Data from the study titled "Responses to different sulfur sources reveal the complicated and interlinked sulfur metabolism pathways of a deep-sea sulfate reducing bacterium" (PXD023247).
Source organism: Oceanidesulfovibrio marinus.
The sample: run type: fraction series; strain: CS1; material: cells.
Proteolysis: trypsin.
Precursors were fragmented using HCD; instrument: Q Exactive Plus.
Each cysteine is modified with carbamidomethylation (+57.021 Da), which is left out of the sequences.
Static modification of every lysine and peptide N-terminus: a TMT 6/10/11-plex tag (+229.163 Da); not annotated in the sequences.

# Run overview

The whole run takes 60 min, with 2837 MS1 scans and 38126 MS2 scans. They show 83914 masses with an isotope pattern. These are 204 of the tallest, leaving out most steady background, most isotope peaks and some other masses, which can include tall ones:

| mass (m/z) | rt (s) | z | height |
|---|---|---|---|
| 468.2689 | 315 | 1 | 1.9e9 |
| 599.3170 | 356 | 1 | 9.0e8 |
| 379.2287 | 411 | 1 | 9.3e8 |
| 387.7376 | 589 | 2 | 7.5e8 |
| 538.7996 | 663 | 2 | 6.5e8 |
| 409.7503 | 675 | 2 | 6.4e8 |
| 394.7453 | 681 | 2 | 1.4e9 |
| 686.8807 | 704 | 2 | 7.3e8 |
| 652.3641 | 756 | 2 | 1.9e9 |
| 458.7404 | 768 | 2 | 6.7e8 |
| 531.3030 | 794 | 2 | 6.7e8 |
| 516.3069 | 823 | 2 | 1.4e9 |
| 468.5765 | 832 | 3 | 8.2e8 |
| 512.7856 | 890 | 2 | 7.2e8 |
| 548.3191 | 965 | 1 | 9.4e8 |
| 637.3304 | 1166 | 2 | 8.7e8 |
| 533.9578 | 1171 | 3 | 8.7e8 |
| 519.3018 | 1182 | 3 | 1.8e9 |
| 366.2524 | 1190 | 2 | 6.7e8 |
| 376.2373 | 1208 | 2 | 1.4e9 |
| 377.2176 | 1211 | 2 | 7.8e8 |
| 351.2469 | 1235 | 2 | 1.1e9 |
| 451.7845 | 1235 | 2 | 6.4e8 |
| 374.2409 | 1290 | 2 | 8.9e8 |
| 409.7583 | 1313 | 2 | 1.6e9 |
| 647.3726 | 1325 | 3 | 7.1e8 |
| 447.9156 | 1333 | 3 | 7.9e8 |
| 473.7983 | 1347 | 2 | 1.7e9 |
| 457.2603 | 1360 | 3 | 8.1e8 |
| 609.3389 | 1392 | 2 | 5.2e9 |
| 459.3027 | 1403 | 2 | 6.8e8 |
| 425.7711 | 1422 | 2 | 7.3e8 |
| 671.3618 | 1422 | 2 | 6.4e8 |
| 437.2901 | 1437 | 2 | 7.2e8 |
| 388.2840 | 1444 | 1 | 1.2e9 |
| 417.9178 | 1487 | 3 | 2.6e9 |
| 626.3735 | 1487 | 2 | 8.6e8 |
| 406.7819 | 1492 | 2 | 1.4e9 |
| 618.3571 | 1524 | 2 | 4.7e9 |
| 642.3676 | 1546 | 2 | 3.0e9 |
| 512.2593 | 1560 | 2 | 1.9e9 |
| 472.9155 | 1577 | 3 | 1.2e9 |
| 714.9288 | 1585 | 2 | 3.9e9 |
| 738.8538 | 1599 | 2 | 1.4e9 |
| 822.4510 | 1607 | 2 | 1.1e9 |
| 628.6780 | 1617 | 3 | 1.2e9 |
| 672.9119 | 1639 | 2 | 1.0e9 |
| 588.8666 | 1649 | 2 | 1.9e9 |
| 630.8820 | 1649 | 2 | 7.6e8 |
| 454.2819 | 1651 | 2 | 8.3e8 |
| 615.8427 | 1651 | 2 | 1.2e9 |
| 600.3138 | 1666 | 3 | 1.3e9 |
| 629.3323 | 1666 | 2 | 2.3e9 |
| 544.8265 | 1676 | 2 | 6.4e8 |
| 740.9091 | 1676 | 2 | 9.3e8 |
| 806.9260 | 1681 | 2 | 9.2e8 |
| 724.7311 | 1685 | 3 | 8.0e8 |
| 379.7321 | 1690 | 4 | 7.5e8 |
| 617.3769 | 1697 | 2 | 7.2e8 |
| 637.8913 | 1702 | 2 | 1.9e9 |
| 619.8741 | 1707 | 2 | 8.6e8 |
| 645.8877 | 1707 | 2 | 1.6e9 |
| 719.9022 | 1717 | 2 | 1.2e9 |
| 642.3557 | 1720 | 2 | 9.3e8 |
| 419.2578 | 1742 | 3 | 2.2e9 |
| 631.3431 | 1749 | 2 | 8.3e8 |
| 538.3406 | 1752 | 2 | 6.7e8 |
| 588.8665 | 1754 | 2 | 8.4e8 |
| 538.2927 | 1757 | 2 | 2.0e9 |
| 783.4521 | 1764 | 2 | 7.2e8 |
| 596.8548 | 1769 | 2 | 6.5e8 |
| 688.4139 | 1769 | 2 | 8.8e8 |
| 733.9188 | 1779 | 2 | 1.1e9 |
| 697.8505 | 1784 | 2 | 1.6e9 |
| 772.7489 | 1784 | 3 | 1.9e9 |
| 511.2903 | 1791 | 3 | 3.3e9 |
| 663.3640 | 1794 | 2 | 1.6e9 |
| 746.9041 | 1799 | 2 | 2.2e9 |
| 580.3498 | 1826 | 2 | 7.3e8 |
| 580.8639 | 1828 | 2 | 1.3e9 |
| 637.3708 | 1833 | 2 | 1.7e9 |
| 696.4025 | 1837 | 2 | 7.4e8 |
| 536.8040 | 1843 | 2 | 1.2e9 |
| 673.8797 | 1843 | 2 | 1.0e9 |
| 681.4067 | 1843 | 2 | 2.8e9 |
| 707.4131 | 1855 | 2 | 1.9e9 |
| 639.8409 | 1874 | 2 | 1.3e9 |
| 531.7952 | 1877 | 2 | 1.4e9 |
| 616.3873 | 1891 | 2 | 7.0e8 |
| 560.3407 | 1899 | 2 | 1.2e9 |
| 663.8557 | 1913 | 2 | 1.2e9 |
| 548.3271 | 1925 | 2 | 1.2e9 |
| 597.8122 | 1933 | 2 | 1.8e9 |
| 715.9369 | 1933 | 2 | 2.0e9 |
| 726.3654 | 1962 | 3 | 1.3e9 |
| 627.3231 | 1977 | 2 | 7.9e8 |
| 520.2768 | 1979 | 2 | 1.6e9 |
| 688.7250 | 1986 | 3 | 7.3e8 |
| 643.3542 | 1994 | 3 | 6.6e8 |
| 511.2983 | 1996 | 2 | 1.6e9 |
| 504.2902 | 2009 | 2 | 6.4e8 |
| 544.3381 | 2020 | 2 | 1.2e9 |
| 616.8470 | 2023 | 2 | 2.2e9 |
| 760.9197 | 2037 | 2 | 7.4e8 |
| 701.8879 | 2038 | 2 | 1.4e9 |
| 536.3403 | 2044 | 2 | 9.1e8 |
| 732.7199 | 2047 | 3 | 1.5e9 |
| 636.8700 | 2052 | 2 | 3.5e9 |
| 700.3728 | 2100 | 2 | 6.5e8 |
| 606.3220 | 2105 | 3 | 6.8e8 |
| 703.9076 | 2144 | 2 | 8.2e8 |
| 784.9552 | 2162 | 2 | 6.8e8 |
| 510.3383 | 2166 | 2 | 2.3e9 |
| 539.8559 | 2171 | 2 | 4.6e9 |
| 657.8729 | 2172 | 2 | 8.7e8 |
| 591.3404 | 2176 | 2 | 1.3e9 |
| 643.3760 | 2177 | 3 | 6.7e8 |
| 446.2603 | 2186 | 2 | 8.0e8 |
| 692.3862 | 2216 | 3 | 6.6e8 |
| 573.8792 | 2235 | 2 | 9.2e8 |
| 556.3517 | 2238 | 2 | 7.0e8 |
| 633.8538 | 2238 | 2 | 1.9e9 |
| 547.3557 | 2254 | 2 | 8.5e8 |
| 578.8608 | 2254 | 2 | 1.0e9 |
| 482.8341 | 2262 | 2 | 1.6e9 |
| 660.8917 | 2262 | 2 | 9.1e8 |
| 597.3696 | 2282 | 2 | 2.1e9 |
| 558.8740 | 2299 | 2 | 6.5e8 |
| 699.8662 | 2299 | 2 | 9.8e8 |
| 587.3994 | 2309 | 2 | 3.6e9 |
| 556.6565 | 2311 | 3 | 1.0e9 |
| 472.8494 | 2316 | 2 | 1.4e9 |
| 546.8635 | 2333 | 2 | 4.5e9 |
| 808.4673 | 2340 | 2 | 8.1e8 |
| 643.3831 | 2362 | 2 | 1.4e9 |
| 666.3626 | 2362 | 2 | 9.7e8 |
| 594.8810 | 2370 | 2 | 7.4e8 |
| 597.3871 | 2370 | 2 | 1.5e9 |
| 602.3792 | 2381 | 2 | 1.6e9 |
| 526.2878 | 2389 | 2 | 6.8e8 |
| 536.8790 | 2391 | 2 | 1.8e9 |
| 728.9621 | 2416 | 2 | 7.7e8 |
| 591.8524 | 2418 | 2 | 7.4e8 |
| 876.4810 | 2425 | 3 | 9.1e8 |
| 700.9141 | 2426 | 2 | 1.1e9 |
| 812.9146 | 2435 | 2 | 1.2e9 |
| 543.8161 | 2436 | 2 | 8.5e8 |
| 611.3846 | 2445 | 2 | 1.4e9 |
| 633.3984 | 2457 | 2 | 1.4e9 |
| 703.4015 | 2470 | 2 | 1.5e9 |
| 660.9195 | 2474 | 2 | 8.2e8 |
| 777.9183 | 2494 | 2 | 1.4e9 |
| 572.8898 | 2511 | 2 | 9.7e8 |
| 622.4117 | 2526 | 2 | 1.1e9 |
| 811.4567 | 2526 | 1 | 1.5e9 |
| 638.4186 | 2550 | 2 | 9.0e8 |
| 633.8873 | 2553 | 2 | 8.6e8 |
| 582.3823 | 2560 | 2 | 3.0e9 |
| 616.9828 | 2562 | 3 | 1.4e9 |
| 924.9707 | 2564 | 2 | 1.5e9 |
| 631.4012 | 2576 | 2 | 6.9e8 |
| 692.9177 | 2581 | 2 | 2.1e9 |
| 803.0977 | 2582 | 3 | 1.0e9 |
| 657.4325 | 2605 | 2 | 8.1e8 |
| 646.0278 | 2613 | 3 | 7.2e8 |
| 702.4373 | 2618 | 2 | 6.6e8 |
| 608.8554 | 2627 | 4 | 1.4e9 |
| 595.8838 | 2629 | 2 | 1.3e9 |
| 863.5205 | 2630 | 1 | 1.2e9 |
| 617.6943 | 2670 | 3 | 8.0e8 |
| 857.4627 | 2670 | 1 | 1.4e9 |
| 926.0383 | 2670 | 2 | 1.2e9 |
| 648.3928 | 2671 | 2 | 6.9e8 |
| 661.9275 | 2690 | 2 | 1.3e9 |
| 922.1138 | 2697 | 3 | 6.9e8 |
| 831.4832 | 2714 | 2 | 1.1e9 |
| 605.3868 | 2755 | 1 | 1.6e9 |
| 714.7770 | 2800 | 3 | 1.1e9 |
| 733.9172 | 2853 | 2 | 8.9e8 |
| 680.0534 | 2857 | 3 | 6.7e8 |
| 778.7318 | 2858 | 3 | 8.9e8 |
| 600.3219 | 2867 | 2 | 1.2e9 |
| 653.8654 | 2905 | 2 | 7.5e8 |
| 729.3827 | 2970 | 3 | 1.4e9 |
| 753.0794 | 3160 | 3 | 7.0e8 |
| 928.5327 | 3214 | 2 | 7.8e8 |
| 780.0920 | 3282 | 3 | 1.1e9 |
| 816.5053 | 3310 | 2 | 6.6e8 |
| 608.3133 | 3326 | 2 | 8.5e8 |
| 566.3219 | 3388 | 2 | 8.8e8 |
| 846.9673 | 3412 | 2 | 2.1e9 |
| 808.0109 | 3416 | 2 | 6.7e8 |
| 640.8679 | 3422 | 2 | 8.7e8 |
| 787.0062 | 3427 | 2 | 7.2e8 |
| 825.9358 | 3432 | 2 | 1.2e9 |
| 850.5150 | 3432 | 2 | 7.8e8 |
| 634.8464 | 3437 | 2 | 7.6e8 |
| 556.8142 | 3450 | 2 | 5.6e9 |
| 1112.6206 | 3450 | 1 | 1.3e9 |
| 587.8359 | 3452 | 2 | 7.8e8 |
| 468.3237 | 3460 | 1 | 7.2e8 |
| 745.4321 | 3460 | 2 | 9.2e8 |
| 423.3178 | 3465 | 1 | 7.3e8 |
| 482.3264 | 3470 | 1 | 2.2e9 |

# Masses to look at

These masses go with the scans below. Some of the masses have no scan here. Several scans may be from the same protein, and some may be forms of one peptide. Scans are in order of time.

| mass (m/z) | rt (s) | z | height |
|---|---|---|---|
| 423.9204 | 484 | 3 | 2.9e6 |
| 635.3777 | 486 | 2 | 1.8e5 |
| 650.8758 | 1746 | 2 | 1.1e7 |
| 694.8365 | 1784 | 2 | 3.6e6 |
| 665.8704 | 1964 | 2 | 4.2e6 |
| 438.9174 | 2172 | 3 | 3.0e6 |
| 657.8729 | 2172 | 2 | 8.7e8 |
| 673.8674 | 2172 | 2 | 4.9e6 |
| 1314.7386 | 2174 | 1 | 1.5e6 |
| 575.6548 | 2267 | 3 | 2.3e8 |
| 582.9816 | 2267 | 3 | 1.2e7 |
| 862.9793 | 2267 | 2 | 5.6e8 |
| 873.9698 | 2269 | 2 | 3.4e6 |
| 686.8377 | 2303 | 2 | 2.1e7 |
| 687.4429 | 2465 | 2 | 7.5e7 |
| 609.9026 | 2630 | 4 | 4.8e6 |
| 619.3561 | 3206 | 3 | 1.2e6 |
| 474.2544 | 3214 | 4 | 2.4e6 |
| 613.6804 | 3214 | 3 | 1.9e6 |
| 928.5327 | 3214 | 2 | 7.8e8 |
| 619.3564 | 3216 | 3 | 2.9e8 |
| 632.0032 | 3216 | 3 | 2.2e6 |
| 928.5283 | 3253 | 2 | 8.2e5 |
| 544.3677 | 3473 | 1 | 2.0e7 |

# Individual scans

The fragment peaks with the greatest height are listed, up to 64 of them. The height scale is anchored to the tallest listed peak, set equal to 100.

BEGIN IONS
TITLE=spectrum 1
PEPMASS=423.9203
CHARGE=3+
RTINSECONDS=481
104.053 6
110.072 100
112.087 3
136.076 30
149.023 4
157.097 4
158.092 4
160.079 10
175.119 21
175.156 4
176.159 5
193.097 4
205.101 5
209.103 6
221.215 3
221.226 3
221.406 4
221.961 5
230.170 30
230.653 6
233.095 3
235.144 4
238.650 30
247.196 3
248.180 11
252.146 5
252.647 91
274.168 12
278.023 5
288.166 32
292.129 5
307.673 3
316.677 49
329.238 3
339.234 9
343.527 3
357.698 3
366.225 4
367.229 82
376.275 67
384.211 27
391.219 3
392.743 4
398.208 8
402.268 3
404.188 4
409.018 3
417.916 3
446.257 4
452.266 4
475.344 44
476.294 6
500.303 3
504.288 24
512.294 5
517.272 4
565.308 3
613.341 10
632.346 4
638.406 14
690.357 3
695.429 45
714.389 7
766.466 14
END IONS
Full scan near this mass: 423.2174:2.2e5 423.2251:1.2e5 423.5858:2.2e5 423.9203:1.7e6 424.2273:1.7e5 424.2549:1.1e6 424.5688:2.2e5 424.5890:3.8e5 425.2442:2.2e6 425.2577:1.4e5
Candidates:
1) HHAGYVK, firm, 99%
Peak assignments: 110.07 = Imm-H, 252.65 = b2++, 367.23 = b1+, 376.28 = y1+, 316.68 = b4++, 695.43 = y4+, 475.34 = y2+, 288.17 = b3++, 230.17 = intact tag, 136.08 = Imm-Y, 504.29 = b2+, 638.41 = y3+, 766.47 = y5+, 339.23 = a1+, 398.21 = b5++, 209.10 = HA internal, 476.29 = a2+, 292.13 = AGY internal, 452.27 = y6++, 632.35 = b4+, 307.67 = b4-H2O++, 417.92 = p-H2O+++

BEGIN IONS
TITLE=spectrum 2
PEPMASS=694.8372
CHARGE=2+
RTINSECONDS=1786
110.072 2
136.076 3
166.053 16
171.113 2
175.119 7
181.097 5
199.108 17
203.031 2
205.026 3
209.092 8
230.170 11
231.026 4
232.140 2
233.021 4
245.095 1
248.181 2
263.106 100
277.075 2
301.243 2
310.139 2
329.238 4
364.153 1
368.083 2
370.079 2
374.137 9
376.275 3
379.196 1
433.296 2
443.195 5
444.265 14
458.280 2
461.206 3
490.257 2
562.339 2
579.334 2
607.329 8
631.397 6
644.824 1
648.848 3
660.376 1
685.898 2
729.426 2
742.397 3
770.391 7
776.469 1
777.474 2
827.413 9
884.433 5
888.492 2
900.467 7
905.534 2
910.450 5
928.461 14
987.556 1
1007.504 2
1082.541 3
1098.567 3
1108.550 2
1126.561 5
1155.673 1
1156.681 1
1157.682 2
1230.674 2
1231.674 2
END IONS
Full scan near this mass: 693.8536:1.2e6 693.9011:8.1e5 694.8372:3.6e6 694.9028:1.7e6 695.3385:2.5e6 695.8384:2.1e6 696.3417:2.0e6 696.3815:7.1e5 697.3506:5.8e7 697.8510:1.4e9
Candidates:
1) VDYYGTPTPM[Oxidation], firm, 99%
Peak assignments: 263.11 = y2+, 199.11 = y2-CH4SO+, 166.05 = y1+, 928.46 = b6+, 444.27 = b2+, 230.17 = intact tag, 827.41 = b5+, 607.33 = b3+, 900.47 = a6+, 770.39 = b4+, 910.45 = b6-H2O+, 1126.56 = b8+, 443.20 = y4-H2O+, 329.24 = b1+, 461.21 = y4+, 1098.57 = a8+, 136.08 = Imm-Y, 742.40 = a4+, 301.24 = a1+, 1108.55 = b8-H2O+, 579.33 = a3+, 1007.50 = b7-H2O+, 364.15 = y3+, 245.10 = y2-H2O+

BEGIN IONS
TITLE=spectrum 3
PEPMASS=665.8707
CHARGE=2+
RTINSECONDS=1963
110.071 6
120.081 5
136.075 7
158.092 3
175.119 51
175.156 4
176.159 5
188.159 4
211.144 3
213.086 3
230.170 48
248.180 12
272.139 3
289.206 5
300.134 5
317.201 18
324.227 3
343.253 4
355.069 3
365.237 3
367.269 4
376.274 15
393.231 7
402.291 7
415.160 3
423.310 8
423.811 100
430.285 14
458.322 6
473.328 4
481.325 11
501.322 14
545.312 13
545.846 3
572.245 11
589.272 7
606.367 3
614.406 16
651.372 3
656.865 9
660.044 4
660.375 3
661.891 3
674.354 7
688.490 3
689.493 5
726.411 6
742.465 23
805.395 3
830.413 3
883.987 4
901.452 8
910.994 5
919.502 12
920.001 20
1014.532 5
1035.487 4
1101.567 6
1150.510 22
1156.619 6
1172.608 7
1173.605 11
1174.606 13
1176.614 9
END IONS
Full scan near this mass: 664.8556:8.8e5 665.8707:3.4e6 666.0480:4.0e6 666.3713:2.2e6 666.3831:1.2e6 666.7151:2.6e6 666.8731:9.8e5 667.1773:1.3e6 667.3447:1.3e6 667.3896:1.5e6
Candidates:
1) SIAIQPW[Oxidation]DR, fair, 70%
2) other, speculative, 30%
Peak assignments: 175.12 = y1+, 230.17 = intact tag, 742.47 = b5+, 317.20 = b1+, 614.41 = b4+, 501.32 = b3+, 430.29 = b2+, 572.25 = y4-NH3+, 656.87 = p-H2O++, 901.45 = y7+, 402.29 = a2+, 589.27 = y4+, 1156.62 = b8+, 289.21 = a1+, 1014.53 = y8+, 473.33 = a3+, 830.41 = y6+, 415.16 = PW[Oxidation]D internal, 158.09 = y1-NH3+

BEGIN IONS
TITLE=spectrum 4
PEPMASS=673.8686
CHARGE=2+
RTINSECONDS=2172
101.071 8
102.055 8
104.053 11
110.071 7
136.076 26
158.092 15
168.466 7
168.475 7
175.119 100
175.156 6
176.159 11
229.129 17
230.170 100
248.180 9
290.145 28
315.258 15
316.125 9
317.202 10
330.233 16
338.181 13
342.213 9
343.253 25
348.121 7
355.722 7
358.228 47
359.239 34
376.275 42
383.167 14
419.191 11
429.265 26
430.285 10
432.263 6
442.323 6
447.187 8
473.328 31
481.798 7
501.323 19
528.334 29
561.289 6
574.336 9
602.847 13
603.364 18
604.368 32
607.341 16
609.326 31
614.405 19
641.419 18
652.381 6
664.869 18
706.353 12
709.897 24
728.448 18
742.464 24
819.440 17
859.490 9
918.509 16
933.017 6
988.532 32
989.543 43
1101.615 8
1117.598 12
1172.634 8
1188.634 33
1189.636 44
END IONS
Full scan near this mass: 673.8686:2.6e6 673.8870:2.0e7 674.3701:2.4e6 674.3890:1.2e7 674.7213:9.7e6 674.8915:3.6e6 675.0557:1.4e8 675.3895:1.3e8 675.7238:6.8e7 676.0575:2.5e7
Candidates:
1) SIAIQPW[Dioxidation]DR, good, 90%
Peak assignments: 230.17 = intact tag, 175.12 = y1+, 473.33 = a3+, 290.15 = y2+, 742.46 = b5+, 614.41 = b4+, 501.32 = b3+, 158.09 = y1-NH3+, 430.29 = b2+, 317.20 = b1+, 101.07 = Imm-Q

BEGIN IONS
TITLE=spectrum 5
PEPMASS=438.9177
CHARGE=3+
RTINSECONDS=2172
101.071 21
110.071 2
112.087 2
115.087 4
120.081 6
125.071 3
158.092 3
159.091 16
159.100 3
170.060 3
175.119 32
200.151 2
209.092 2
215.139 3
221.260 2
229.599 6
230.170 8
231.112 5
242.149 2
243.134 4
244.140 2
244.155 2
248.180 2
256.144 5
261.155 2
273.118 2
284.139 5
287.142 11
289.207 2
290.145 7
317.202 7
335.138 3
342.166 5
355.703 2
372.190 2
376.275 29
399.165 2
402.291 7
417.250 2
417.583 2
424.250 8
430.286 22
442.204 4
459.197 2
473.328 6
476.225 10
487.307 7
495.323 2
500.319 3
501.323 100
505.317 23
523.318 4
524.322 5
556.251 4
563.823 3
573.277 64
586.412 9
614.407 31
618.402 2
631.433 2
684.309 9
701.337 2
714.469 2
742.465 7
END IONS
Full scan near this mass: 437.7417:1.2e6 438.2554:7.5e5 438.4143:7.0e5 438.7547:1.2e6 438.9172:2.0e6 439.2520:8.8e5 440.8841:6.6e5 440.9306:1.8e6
Relative to scan 4, the neutral mass is about 31.99 Da lighter. Shared peaks include scan 4's b1+, b2+, b3+, b4+, b5+, y1+ and y2+.
Candidates:
1) SIAIQPWDR, firm, 99%
Peak assignments: 501.32 = b3+, 573.28 = y4+, 175.12 = y1+, 614.41 = b4+, 430.29 = b2+, 101.07 = Imm-Q, 159.09 = Imm-W, 287.14 = y4++, 476.23 = y3+, 684.31 = y5-NH3+, 586.41 = a4+, 230.17 = intact tag, 290.15 = y2+, 317.20 = b1+, 742.47 = b5+, 402.29 = a2+, 473.33 = a3+, 284.14 = PW internal, 256.14 = PW-CO internal, 342.17 = y5-H2O++, 556.25 = y4-NH3+, 158.09 = y1-NH3+, 399.17 = PWD internal, 701.34 = y5+, 242.15 = IQ internal, 273.12 = y2-NH3+, 459.20 = y3-NH3+, 112.09 = Imm-R-NH3, 289.21 = a1+, 714.47 = a5+

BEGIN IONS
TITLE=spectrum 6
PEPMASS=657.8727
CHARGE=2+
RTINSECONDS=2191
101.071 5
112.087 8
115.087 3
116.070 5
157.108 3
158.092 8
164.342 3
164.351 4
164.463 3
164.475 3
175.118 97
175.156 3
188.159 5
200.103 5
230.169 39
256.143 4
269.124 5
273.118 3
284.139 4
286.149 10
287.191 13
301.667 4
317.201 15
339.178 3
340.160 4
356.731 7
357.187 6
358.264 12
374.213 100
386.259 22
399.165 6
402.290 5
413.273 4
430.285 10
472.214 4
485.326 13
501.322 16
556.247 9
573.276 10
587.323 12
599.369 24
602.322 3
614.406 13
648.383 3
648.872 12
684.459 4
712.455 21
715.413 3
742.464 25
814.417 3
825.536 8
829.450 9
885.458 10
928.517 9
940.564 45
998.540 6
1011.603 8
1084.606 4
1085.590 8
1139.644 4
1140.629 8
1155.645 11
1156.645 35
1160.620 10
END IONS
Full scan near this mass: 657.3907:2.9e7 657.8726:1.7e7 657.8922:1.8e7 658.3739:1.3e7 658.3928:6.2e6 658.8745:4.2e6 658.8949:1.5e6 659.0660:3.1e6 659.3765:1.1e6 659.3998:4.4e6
The same neutral mass as scan 5, at another charge and at about the same time. Shared peaks include that scan's b1+, b2+, b3+, b4+, b5+, y1+ and y4+.
Candidates:
1) SIAIQPWDR, firm, 99%
Peak assignments: 175.12 = y1+, 230.17 = intact tag, 742.46 = b5+, 501.32 = b3+, 317.20 = b1+, 614.41 = b4+, 648.87 = p-H2O++, 885.46 = y7+, 430.29 = b2+, 573.28 = y4+, 556.25 = y4-NH3+, 158.09 = y1-NH3+, 1140.63 = b8+, 112.09 = Imm-R-NH3, 998.54 = y8+, 399.17 = PWD internal, 402.29 = a2+, 101.07 = Imm-Q, 814.42 = y6+, 273.12 = y2-NH3+, 157.11 = y1-H2O+
Further peaks fit a co-eluting peptide: GVVNILDAQR, 2+, precursor 657.39. Ions: 374.21 = y3+, 386.26 = b2+, 485.33 = b3+, 599.37 = b4+, 602.32 = y5+, 712.46 = b5+, 825.54 = b6+, 829.45 = y7+, 928.52 = y8+, 940.56 = b7+, 1011.60 = b8+

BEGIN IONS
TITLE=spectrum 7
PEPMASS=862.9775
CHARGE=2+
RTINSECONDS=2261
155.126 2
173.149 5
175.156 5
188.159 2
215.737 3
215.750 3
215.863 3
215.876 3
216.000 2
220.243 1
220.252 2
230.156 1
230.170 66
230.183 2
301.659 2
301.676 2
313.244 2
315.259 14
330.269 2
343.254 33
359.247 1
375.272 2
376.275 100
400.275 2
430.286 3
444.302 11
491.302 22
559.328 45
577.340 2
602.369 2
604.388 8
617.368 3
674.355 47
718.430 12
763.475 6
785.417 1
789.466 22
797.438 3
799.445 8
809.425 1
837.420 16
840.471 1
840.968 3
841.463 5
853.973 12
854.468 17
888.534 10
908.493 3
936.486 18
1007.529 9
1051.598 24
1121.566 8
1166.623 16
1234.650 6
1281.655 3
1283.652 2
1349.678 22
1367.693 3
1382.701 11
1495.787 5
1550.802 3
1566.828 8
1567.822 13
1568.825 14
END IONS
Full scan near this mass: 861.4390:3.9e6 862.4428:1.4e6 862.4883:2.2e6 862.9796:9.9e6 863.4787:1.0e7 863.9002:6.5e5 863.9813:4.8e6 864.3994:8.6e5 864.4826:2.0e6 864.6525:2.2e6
Candidates:
1) LTDDYVANIDK, firm, 99%
Peak assignments: 376.28 = y1+, 230.17 = intact tag, 674.36 = b4+, 559.33 = b3+, 343.25 = b1+, 1051.60 = y7+, 1349.68 = b10+, 789.47 = y5+, 491.30 = y2+, 936.49 = b6+, 854.47 = p-NH3++, 1166.62 = y8+, 837.42 = b5+, 315.26 = a1+, 718.43 = y4+, 853.97 = p-H2O++, 1382.70 = y10+, 444.30 = b2+, 888.53 = y6+, 1007.53 = b7+, 604.39 = y3+, 1121.57 = b8+, 1234.65 = b9+, 1281.66 = y9+, 908.49 = a6+, 359.25 = y1-NH3+, 809.43 = a5+

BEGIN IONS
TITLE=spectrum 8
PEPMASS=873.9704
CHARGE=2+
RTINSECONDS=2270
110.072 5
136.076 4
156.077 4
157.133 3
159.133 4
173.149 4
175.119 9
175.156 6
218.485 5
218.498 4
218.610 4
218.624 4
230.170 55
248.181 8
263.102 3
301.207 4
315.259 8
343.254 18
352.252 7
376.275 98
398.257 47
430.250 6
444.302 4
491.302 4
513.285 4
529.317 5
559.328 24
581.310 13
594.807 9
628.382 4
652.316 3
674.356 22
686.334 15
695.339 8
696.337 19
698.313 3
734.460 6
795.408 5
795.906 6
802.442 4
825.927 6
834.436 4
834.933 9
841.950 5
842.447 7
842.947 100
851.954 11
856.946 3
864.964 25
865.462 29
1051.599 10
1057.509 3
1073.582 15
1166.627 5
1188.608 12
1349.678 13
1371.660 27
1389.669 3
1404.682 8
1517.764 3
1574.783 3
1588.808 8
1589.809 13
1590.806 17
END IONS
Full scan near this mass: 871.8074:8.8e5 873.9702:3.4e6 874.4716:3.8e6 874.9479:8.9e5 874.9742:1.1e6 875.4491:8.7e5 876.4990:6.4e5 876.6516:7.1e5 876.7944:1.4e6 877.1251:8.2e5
Compared with scan 7, the neutral mass is about 21.99 Da heavier. Recurring here: scan 7's b1+, b2+, b3+, y1+, y2+ and y7+. Moved by the same mass: scan 7's b4+ to 696.34, b10+ to 1371.66, y8+ to 1188.61, y10+ to 1404.68.
Candidates:
1) LTDDYVANIDK with a sodium ion in place of a proton (+21.982 Da); the site is not settled, good, 90%
Peak assignments: 376.28 = y1+, 230.17 = intact tag, 865.46 = p-NH3++, 1371.66 = b10+, 864.96 = p-H2O++, 559.33 = b3+, 696.34 = b4+, 343.25 = b1+, 1188.61 = y8+, 1051.60 = y7+, 594.81 = y8++, 315.26 = a1+, 1404.68 = y10+, 444.30 = b2+, 491.30 = y2+, 136.08 = Imm-Y, 652.32 = y9++

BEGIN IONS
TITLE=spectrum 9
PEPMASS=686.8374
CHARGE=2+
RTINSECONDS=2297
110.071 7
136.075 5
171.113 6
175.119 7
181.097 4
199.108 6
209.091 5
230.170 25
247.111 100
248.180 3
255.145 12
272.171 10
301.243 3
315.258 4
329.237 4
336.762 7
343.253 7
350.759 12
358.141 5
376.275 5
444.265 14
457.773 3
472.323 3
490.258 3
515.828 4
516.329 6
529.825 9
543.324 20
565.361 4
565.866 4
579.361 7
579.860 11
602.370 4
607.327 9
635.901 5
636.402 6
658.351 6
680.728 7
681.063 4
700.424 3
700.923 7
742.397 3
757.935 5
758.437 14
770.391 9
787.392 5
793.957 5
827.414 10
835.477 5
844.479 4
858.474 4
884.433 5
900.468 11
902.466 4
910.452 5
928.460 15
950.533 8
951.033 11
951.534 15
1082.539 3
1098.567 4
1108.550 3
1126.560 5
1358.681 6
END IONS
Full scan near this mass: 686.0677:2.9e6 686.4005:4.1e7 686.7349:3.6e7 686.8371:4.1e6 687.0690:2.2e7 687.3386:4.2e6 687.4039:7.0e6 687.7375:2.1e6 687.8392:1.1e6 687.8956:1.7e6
Compared with scan 2, this peptide measures about 16.00 Da lighter. Shared peaks include that scan's b1+, b2+, b3+, b4+, b5+, b6+ and b8+. Moved by the same mass: that scan's y2+ to 247.11.
Candidates:
1) VDYYGTPTPM, firm, 99%
Peak assignments: 247.11 = y2+, 230.17 = intact tag, 928.46 = b6+, 444.27 = b2+, 900.47 = a6+, 827.41 = b5+, 607.33 = b3+, 770.39 = b4+, 136.08 = Imm-Y, 910.45 = b6-H2O+, 1126.56 = b8+, 329.24 = b1+, 1098.57 = a8+, 742.40 = a4+, 1108.55 = b8-H2O+, 301.24 = a1+

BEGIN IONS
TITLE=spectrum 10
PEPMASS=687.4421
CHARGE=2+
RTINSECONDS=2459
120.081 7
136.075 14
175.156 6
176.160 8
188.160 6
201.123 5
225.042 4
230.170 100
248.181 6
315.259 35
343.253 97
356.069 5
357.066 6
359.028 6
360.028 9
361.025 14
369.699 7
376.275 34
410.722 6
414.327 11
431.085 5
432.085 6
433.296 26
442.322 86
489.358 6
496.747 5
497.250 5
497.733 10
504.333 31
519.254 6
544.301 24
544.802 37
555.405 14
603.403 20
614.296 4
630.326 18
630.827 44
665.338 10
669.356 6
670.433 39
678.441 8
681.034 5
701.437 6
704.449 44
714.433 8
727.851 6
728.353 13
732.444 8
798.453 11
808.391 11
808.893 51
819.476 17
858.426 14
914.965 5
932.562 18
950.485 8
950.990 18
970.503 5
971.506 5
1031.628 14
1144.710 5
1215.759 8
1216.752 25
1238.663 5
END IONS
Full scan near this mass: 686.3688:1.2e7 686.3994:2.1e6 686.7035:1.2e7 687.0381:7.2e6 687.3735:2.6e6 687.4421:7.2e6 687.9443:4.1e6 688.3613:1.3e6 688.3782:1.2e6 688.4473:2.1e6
Candidates:
1) LVIDGGTLK, firm, 99%
Peak assignments: 230.17 = intact tag, 343.25 = b1+, 442.32 = b2+, 704.45 = y5+, 670.43 = b4+, 315.26 = a1+, 376.28 = y1+, 932.56 = y7+, 819.48 = y6+, 555.41 = b3+, 1031.63 = y8+, 414.33 = a2+, 678.44 = p-H2O++, 489.36 = y2+

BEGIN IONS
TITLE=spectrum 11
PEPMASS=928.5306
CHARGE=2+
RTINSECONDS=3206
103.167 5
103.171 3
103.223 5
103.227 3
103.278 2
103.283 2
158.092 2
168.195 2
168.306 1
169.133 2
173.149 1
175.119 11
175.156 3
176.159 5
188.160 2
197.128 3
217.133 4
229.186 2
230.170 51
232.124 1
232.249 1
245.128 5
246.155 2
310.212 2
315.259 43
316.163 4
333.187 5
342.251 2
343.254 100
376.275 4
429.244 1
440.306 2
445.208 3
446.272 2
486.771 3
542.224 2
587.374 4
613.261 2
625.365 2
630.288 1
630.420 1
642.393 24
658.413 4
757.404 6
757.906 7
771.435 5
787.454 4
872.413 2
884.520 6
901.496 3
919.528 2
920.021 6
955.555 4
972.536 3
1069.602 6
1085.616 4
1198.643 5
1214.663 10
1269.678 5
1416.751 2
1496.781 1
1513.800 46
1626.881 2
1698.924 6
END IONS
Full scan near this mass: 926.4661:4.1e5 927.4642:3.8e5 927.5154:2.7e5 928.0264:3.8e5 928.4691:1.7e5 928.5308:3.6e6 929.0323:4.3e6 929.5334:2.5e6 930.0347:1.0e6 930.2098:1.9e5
Candidates:
1) LPFAENALEPVISAR, firm, 99%
Peak assignments: 343.25 = b1+, 230.17 = intact tag, 1513.80 = y14+, 315.26 = a1+, 642.39 = y6+, 175.12 = y1+, 1214.66 = b9+, 757.91 = y14++ 13C, 757.40 = y14++, 1069.60 = y10+, 884.52 = y8+, 920.02 = p-NH3++, 1198.64 = y11+, 771.44 = y7+, 245.13 = PF internal, 1269.68 = y12+, 333.19 = y3+, 316.16 = y3-NH3+, 787.45 = b5+, 658.41 = b4+, 217.13 = PF-CO internal, 955.56 = y9+, 587.37 = b3+, 1085.62 = b8+, 972.54 = b7+, 901.50 = b6+, 197.13 = PV internal, 445.21 = PFAE internal, 625.37 = y6-NH3+, 919.53 = p-H2O++, 446.27 = y4+, 169.13 = PV-CO internal, 1416.75 = y13+, 440.31 = b2+, 246.16 = y2+, 310.21 = PVI internal, 158.09 = y1-NH3+, 630.29 = PFAENA internal, 630.42 = a4+, 429.24 = y4-NH3+, 1496.78 = y14-NH3+

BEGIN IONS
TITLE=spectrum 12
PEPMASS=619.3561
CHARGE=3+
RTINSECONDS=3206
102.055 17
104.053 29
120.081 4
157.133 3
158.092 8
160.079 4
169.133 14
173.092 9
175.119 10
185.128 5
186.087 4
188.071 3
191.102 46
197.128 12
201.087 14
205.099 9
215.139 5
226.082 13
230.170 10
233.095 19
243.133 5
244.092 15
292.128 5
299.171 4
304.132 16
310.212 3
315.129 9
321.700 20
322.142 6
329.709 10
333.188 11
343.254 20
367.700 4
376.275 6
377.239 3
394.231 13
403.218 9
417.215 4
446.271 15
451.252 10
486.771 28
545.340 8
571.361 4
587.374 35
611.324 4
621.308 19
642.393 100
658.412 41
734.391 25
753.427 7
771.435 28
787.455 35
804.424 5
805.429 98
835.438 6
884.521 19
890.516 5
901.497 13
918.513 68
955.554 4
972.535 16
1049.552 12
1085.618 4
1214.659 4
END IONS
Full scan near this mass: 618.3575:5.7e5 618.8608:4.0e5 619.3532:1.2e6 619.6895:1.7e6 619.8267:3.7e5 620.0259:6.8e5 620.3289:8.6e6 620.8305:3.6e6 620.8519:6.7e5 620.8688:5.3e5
Same neutral mass as scan 11, in a different charge state and at about the same time. Recurring here: that scan's b9+, y1+, y3+, y4+, y6+, y7+, y8+ and y9+.
Candidates:
1) LPFAENALEPVISAR, firm, 99%
Peak assignments: 642.39 = y6+, 658.41 = b4+, 787.46 = b5+, 587.37 = b3+, 771.44 = y7+, 343.25 = b1+, 321.70 = y6++, 884.52 = y8+, 102.06 = Imm-E, 972.54 = b7+, 446.27 = y4+, 901.50 = b6+, 333.19 = y3+, 175.12 = y1+, 230.17 = intact tag, 315.13 = AEN internal, 158.09 = y1-NH3+, 545.34 = y5+, 753.43 = y7-H2O+, 120.08 = Imm-F, 955.55 = y9+, 1214.66 = b9+, 1085.62 = b8+, 299.17 = NAL internal, 310.21 = PVI internal

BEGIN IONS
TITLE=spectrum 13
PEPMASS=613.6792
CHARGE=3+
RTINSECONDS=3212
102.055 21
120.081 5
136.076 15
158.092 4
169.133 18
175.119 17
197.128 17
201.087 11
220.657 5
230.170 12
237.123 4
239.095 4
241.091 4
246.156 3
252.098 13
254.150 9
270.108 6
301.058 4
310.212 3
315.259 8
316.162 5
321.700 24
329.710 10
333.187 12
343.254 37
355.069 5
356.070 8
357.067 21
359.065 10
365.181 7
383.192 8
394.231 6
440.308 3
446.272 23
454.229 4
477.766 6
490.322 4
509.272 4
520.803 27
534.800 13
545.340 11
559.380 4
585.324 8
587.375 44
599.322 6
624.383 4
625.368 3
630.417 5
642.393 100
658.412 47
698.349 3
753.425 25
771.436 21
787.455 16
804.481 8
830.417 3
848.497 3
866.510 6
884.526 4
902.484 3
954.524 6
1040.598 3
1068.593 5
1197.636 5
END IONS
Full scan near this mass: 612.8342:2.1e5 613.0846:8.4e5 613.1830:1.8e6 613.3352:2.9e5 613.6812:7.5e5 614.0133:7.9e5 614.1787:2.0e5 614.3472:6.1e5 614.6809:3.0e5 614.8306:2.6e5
Against scan 12, this peptide measures about 17.03 Da lighter. Shared peaks include scan 12's y1+, y3+, y4+, y5+, y6+, y6++, y7+ and y8+. Moved by the same mass: that scan's b8+ to 1068.59, b9+ to 1197.64.
Candidates:
1) LPFAEN[Ammonia-loss]ALEPVISAR, fair, 75%
2) other, speculative, 25%
Peak assignments: 642.39 = y6+, 658.41 = b4+, 587.38 = b3+, 343.25 = b1+, 753.43 = y7-H2O+, 321.70 = y6++, 446.27 = y4+, 102.06 = Imm-E, 771.44 = y7+, 169.13 = PV-CO internal, 175.12 = y1+, 197.13 = PV internal, 787.46 = b5+, 333.19 = y3+, 230.17 = intact tag, 201.09 = AE internal, 545.34 = y5+, 315.26 = a1+, 866.51 = y8-H2O+, 316.16 = y3-NH3+, 1068.59 = b8+, 120.08 = Imm-F, 1197.64 = b9+, 630.42 = a4+, 559.38 = a3+, 158.09 = y1-NH3+, 884.53 = y8+, 624.38 = y6-H2O+, 1040.60 = a8+, 310.21 = PVI internal, 625.37 = y6-NH3+, 246.16 = y2+, 440.31 = b2+

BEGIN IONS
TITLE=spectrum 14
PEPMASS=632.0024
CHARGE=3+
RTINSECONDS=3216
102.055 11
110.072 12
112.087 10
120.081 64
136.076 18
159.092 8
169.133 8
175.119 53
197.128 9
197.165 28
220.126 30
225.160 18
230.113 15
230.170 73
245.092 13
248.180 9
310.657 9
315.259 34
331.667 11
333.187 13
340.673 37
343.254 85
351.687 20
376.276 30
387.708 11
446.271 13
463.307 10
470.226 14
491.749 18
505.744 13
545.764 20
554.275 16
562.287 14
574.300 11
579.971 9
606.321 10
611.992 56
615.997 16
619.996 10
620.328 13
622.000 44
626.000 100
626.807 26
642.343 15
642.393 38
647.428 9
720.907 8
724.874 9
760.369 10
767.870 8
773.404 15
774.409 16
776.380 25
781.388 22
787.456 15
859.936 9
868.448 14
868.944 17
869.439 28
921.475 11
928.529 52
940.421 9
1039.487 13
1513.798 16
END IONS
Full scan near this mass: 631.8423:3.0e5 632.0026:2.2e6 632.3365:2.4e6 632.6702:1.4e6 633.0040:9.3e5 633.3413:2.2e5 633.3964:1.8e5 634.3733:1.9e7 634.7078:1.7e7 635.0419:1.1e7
Candidates:
1) LPFAENALEPVISAR with a calcium ion in place of two protons (+37.947 Da); the site is not settled, tentative, 40%
2) other, tentative, 60%
Peak assignments: 626.00 = p-H2O+++, 343.25 = b1+, 230.17 = intact tag, 120.08 = Imm-F, 175.12 = y1+, 642.39 = y6+, 315.26 = a1+, 776.38 = y14++, 545.76 = y10-NH3++, 554.28 = y10++, 787.46 = b5+, 333.19 = y3+, 446.27 = y4+, 102.06 = Imm-E, 112.09 = Imm-R-NH3, 767.87 = y14-NH3++

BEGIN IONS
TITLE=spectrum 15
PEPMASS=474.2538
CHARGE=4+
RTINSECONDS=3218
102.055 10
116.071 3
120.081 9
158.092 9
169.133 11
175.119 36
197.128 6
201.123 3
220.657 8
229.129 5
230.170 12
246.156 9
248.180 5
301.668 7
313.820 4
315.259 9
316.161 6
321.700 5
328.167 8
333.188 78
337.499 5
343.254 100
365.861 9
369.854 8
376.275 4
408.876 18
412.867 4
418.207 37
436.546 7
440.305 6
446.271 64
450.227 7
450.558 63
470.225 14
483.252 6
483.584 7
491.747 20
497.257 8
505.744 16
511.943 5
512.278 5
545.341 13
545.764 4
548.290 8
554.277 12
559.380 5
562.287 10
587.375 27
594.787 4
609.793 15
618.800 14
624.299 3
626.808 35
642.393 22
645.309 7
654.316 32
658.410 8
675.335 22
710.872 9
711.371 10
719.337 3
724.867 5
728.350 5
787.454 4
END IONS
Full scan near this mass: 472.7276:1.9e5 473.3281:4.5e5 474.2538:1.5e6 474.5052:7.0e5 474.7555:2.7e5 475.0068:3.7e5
Relative to scan 11, this peptide measures about 37.94 Da heavier. Recurring here: that scan's b3+, b4+, b5+, y1+, y2+, y3+, y4+ and y6+.
Candidates:
1) LPFAENALEPVISAR with a calcium ion in place of two protons (+37.947 Da) (unlocalised), good, 90%
Peak assignments: 343.25 = b1+, 333.19 = y3+, 446.27 = y4+, 175.12 = y1+, 654.32 = y12++, 587.38 = b3+, 642.39 = y6+, 609.79 = y11-H2O++, 618.80 = y11++, 545.34 = y5+, 554.28 = y10++, 230.17 = intact tag, 169.13 = PV-CO internal, 102.06 = Imm-E, 158.09 = y1-NH3+, 120.08 = Imm-F, 246.16 = y2+, 315.26 = a1+, 497.26 = y9++, 658.41 = b4+, 645.31 = y12-H2O++, 316.16 = y3-NH3+, 197.13 = PV internal, 440.31 = b2+, 559.38 = a3+, 229.13 = y2-NH3+, 321.70 = y6++, 545.76 = y10-NH3++, 787.45 = b5+, 719.34 = y13-NH3++, 201.12 = IS internal

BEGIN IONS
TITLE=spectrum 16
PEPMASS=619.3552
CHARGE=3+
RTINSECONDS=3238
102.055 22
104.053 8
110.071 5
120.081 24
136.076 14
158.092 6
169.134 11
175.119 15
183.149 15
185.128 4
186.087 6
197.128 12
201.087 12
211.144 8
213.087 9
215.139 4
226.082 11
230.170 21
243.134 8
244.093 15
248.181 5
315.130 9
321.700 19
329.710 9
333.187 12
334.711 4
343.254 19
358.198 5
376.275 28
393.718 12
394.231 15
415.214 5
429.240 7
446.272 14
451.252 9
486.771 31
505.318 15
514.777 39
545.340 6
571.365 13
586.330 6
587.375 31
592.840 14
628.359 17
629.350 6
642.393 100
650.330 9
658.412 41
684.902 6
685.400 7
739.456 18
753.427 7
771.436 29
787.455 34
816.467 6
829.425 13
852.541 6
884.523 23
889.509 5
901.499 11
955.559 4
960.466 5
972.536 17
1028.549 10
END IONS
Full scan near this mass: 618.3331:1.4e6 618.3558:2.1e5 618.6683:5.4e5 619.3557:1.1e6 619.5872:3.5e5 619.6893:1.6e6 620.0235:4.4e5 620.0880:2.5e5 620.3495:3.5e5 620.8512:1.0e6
Same precursor as scan 12. The peaks in common include scan 12's y3+, y4+, y5+, y6+, y6++, y7+, y8+ and y9+.
Candidates:
1) LPFAENALEPVISAR, firm, 99%
Peak assignments: 642.39 = y6+, 658.41 = b4+, 787.46 = b5+, 587.38 = b3+, 771.44 = y7+, 120.08 = Imm-F, 884.52 = y8+, 102.06 = Imm-E, 230.17 = intact tag, 321.70 = y6++, 343.25 = b1+, 972.54 = b7+, 175.12 = y1+, 244.09 = EN internal, 446.27 = y4+, 197.13 = PV internal, 201.09 = AE internal, 333.19 = y3+, 901.50 = b6+, 226.08 = EN-H2O internal, 169.13 = PV-CO internal, 315.13 = AEN internal, 243.13 = LE internal, 753.43 = y7-H2O+, 545.34 = y5+, 186.09 = NA internal, 158.09 = y1-NH3+, 955.56 = y9+, 215.14 = LE-CO internal, 185.13 = AL internal

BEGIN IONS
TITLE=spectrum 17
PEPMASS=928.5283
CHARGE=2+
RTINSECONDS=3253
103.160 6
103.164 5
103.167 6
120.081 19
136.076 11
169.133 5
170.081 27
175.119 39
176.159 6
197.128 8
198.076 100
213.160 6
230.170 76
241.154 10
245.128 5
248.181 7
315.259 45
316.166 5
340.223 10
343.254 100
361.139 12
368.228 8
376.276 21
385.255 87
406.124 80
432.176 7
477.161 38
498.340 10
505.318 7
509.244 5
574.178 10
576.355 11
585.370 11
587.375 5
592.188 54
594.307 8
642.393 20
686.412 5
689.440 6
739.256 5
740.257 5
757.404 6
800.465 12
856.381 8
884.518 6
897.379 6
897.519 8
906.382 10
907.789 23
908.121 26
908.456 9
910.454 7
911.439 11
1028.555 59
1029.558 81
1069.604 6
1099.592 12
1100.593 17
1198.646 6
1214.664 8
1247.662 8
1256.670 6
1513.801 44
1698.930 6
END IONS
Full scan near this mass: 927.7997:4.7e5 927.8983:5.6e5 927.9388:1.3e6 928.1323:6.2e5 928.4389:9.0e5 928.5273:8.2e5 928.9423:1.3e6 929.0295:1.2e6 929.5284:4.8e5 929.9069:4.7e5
The same neutral mass as scan 16, in a different charge state and at about the same time. Shared peaks include that scan's b1+, b3+, y1+, y6+ and y8+.
Candidates:
1) LPFAENALEPVISAR, firm, 99%
Peak assignments: 343.25 = b1+, 230.17 = intact tag, 315.26 = a1+, 1513.80 = y14+, 175.12 = y1+, 642.39 = y6+, 120.08 = Imm-F, 1214.66 = b9+, 757.40 = y14++, 1069.60 = y10+, 884.52 = y8+, 1198.65 = y11+, 587.38 = b3+, 316.17 = PFA internal

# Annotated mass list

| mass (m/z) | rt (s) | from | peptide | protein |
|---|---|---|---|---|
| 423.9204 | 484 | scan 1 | HHAGYVK | Superoxide dismutase (A0ABX6NL54) |
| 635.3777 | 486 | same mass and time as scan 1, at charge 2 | HHAGYVK | Superoxide dismutase (A0ABX6NL54) |
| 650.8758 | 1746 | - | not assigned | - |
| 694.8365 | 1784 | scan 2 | VDYYGTPTPM[Oxidation] | frr |
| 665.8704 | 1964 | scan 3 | SIAIQPW[Oxidation]DR (uncertain) | frr, if the peptide is right |
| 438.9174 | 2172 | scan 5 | SIAIQPWDR | frr |
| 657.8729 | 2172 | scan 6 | SIAIQPWDR | frr |
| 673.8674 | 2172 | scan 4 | SIAIQPW[Dioxidation]DR | frr |
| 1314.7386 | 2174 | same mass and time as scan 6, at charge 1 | SIAIQPWDR | frr |
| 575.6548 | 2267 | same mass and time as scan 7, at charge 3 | LTDDYVANIDK | frr |
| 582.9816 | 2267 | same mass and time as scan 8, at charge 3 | LTDDYVANIDK + a sodium ion in place of a proton (+21.982 Da) (site open) | frr |
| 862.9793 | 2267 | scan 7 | LTDDYVANIDK | frr |
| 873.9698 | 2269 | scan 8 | LTDDYVANIDK, carrying a sodium ion in place of a proton (+21.982 Da) at an undetermined site | frr |
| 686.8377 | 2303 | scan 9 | VDYYGTPTPM | frr |
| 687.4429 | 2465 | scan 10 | LVIDGGTLK | Superoxide dismutase (A0ABX6NL54) |
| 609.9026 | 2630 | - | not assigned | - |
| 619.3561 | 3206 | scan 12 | LPFAENALEPVISAR | Superoxide dismutase (A0ABX6NL54) |
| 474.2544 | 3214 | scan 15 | LPFAENALEPVISAR, carrying a calcium ion in place of two protons (+37.947 Da) at an undetermined site | Superoxide dismutase (A0ABX6NL54) |
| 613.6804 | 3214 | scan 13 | LPFAEN[Ammonia-loss]ALEPVISAR (uncertain) | Superoxide dismutase (A0ABX6NL54), if the peptide is right |
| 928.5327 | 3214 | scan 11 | LPFAENALEPVISAR | Superoxide dismutase (A0ABX6NL54) |
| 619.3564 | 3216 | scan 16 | LPFAENALEPVISAR | Superoxide dismutase (A0ABX6NL54) |
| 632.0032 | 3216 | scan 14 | LPFAENALEPVISAR + a calcium ion in place of two protons (+37.947 Da) (site open) (only a guess) | Superoxide dismutase (A0ABX6NL54), if the peptide is right |
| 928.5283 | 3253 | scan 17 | LPFAENALEPVISAR | Superoxide dismutase (A0ABX6NL54) |
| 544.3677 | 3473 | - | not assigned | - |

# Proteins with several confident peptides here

- Scans 1, 10, 11, 12, 15, 16 and 17: 3 peptides of Superoxide dismutase (E8L03_16435, A0ABX6NL54). These scans cover residues 49-63, 72-78 and 171-179 of its 239 residues. Scans 13 and 14 may belong here too.
- Scans 2, 4, 5, 6, 7, 8 and 9: 3 peptides of Ribosome-recycling factor (frr, A0A6P1ZM55). These scans cover residues 41-50, 63-71 and 162-172 of its 184 residues. Scan 3 may belong here too.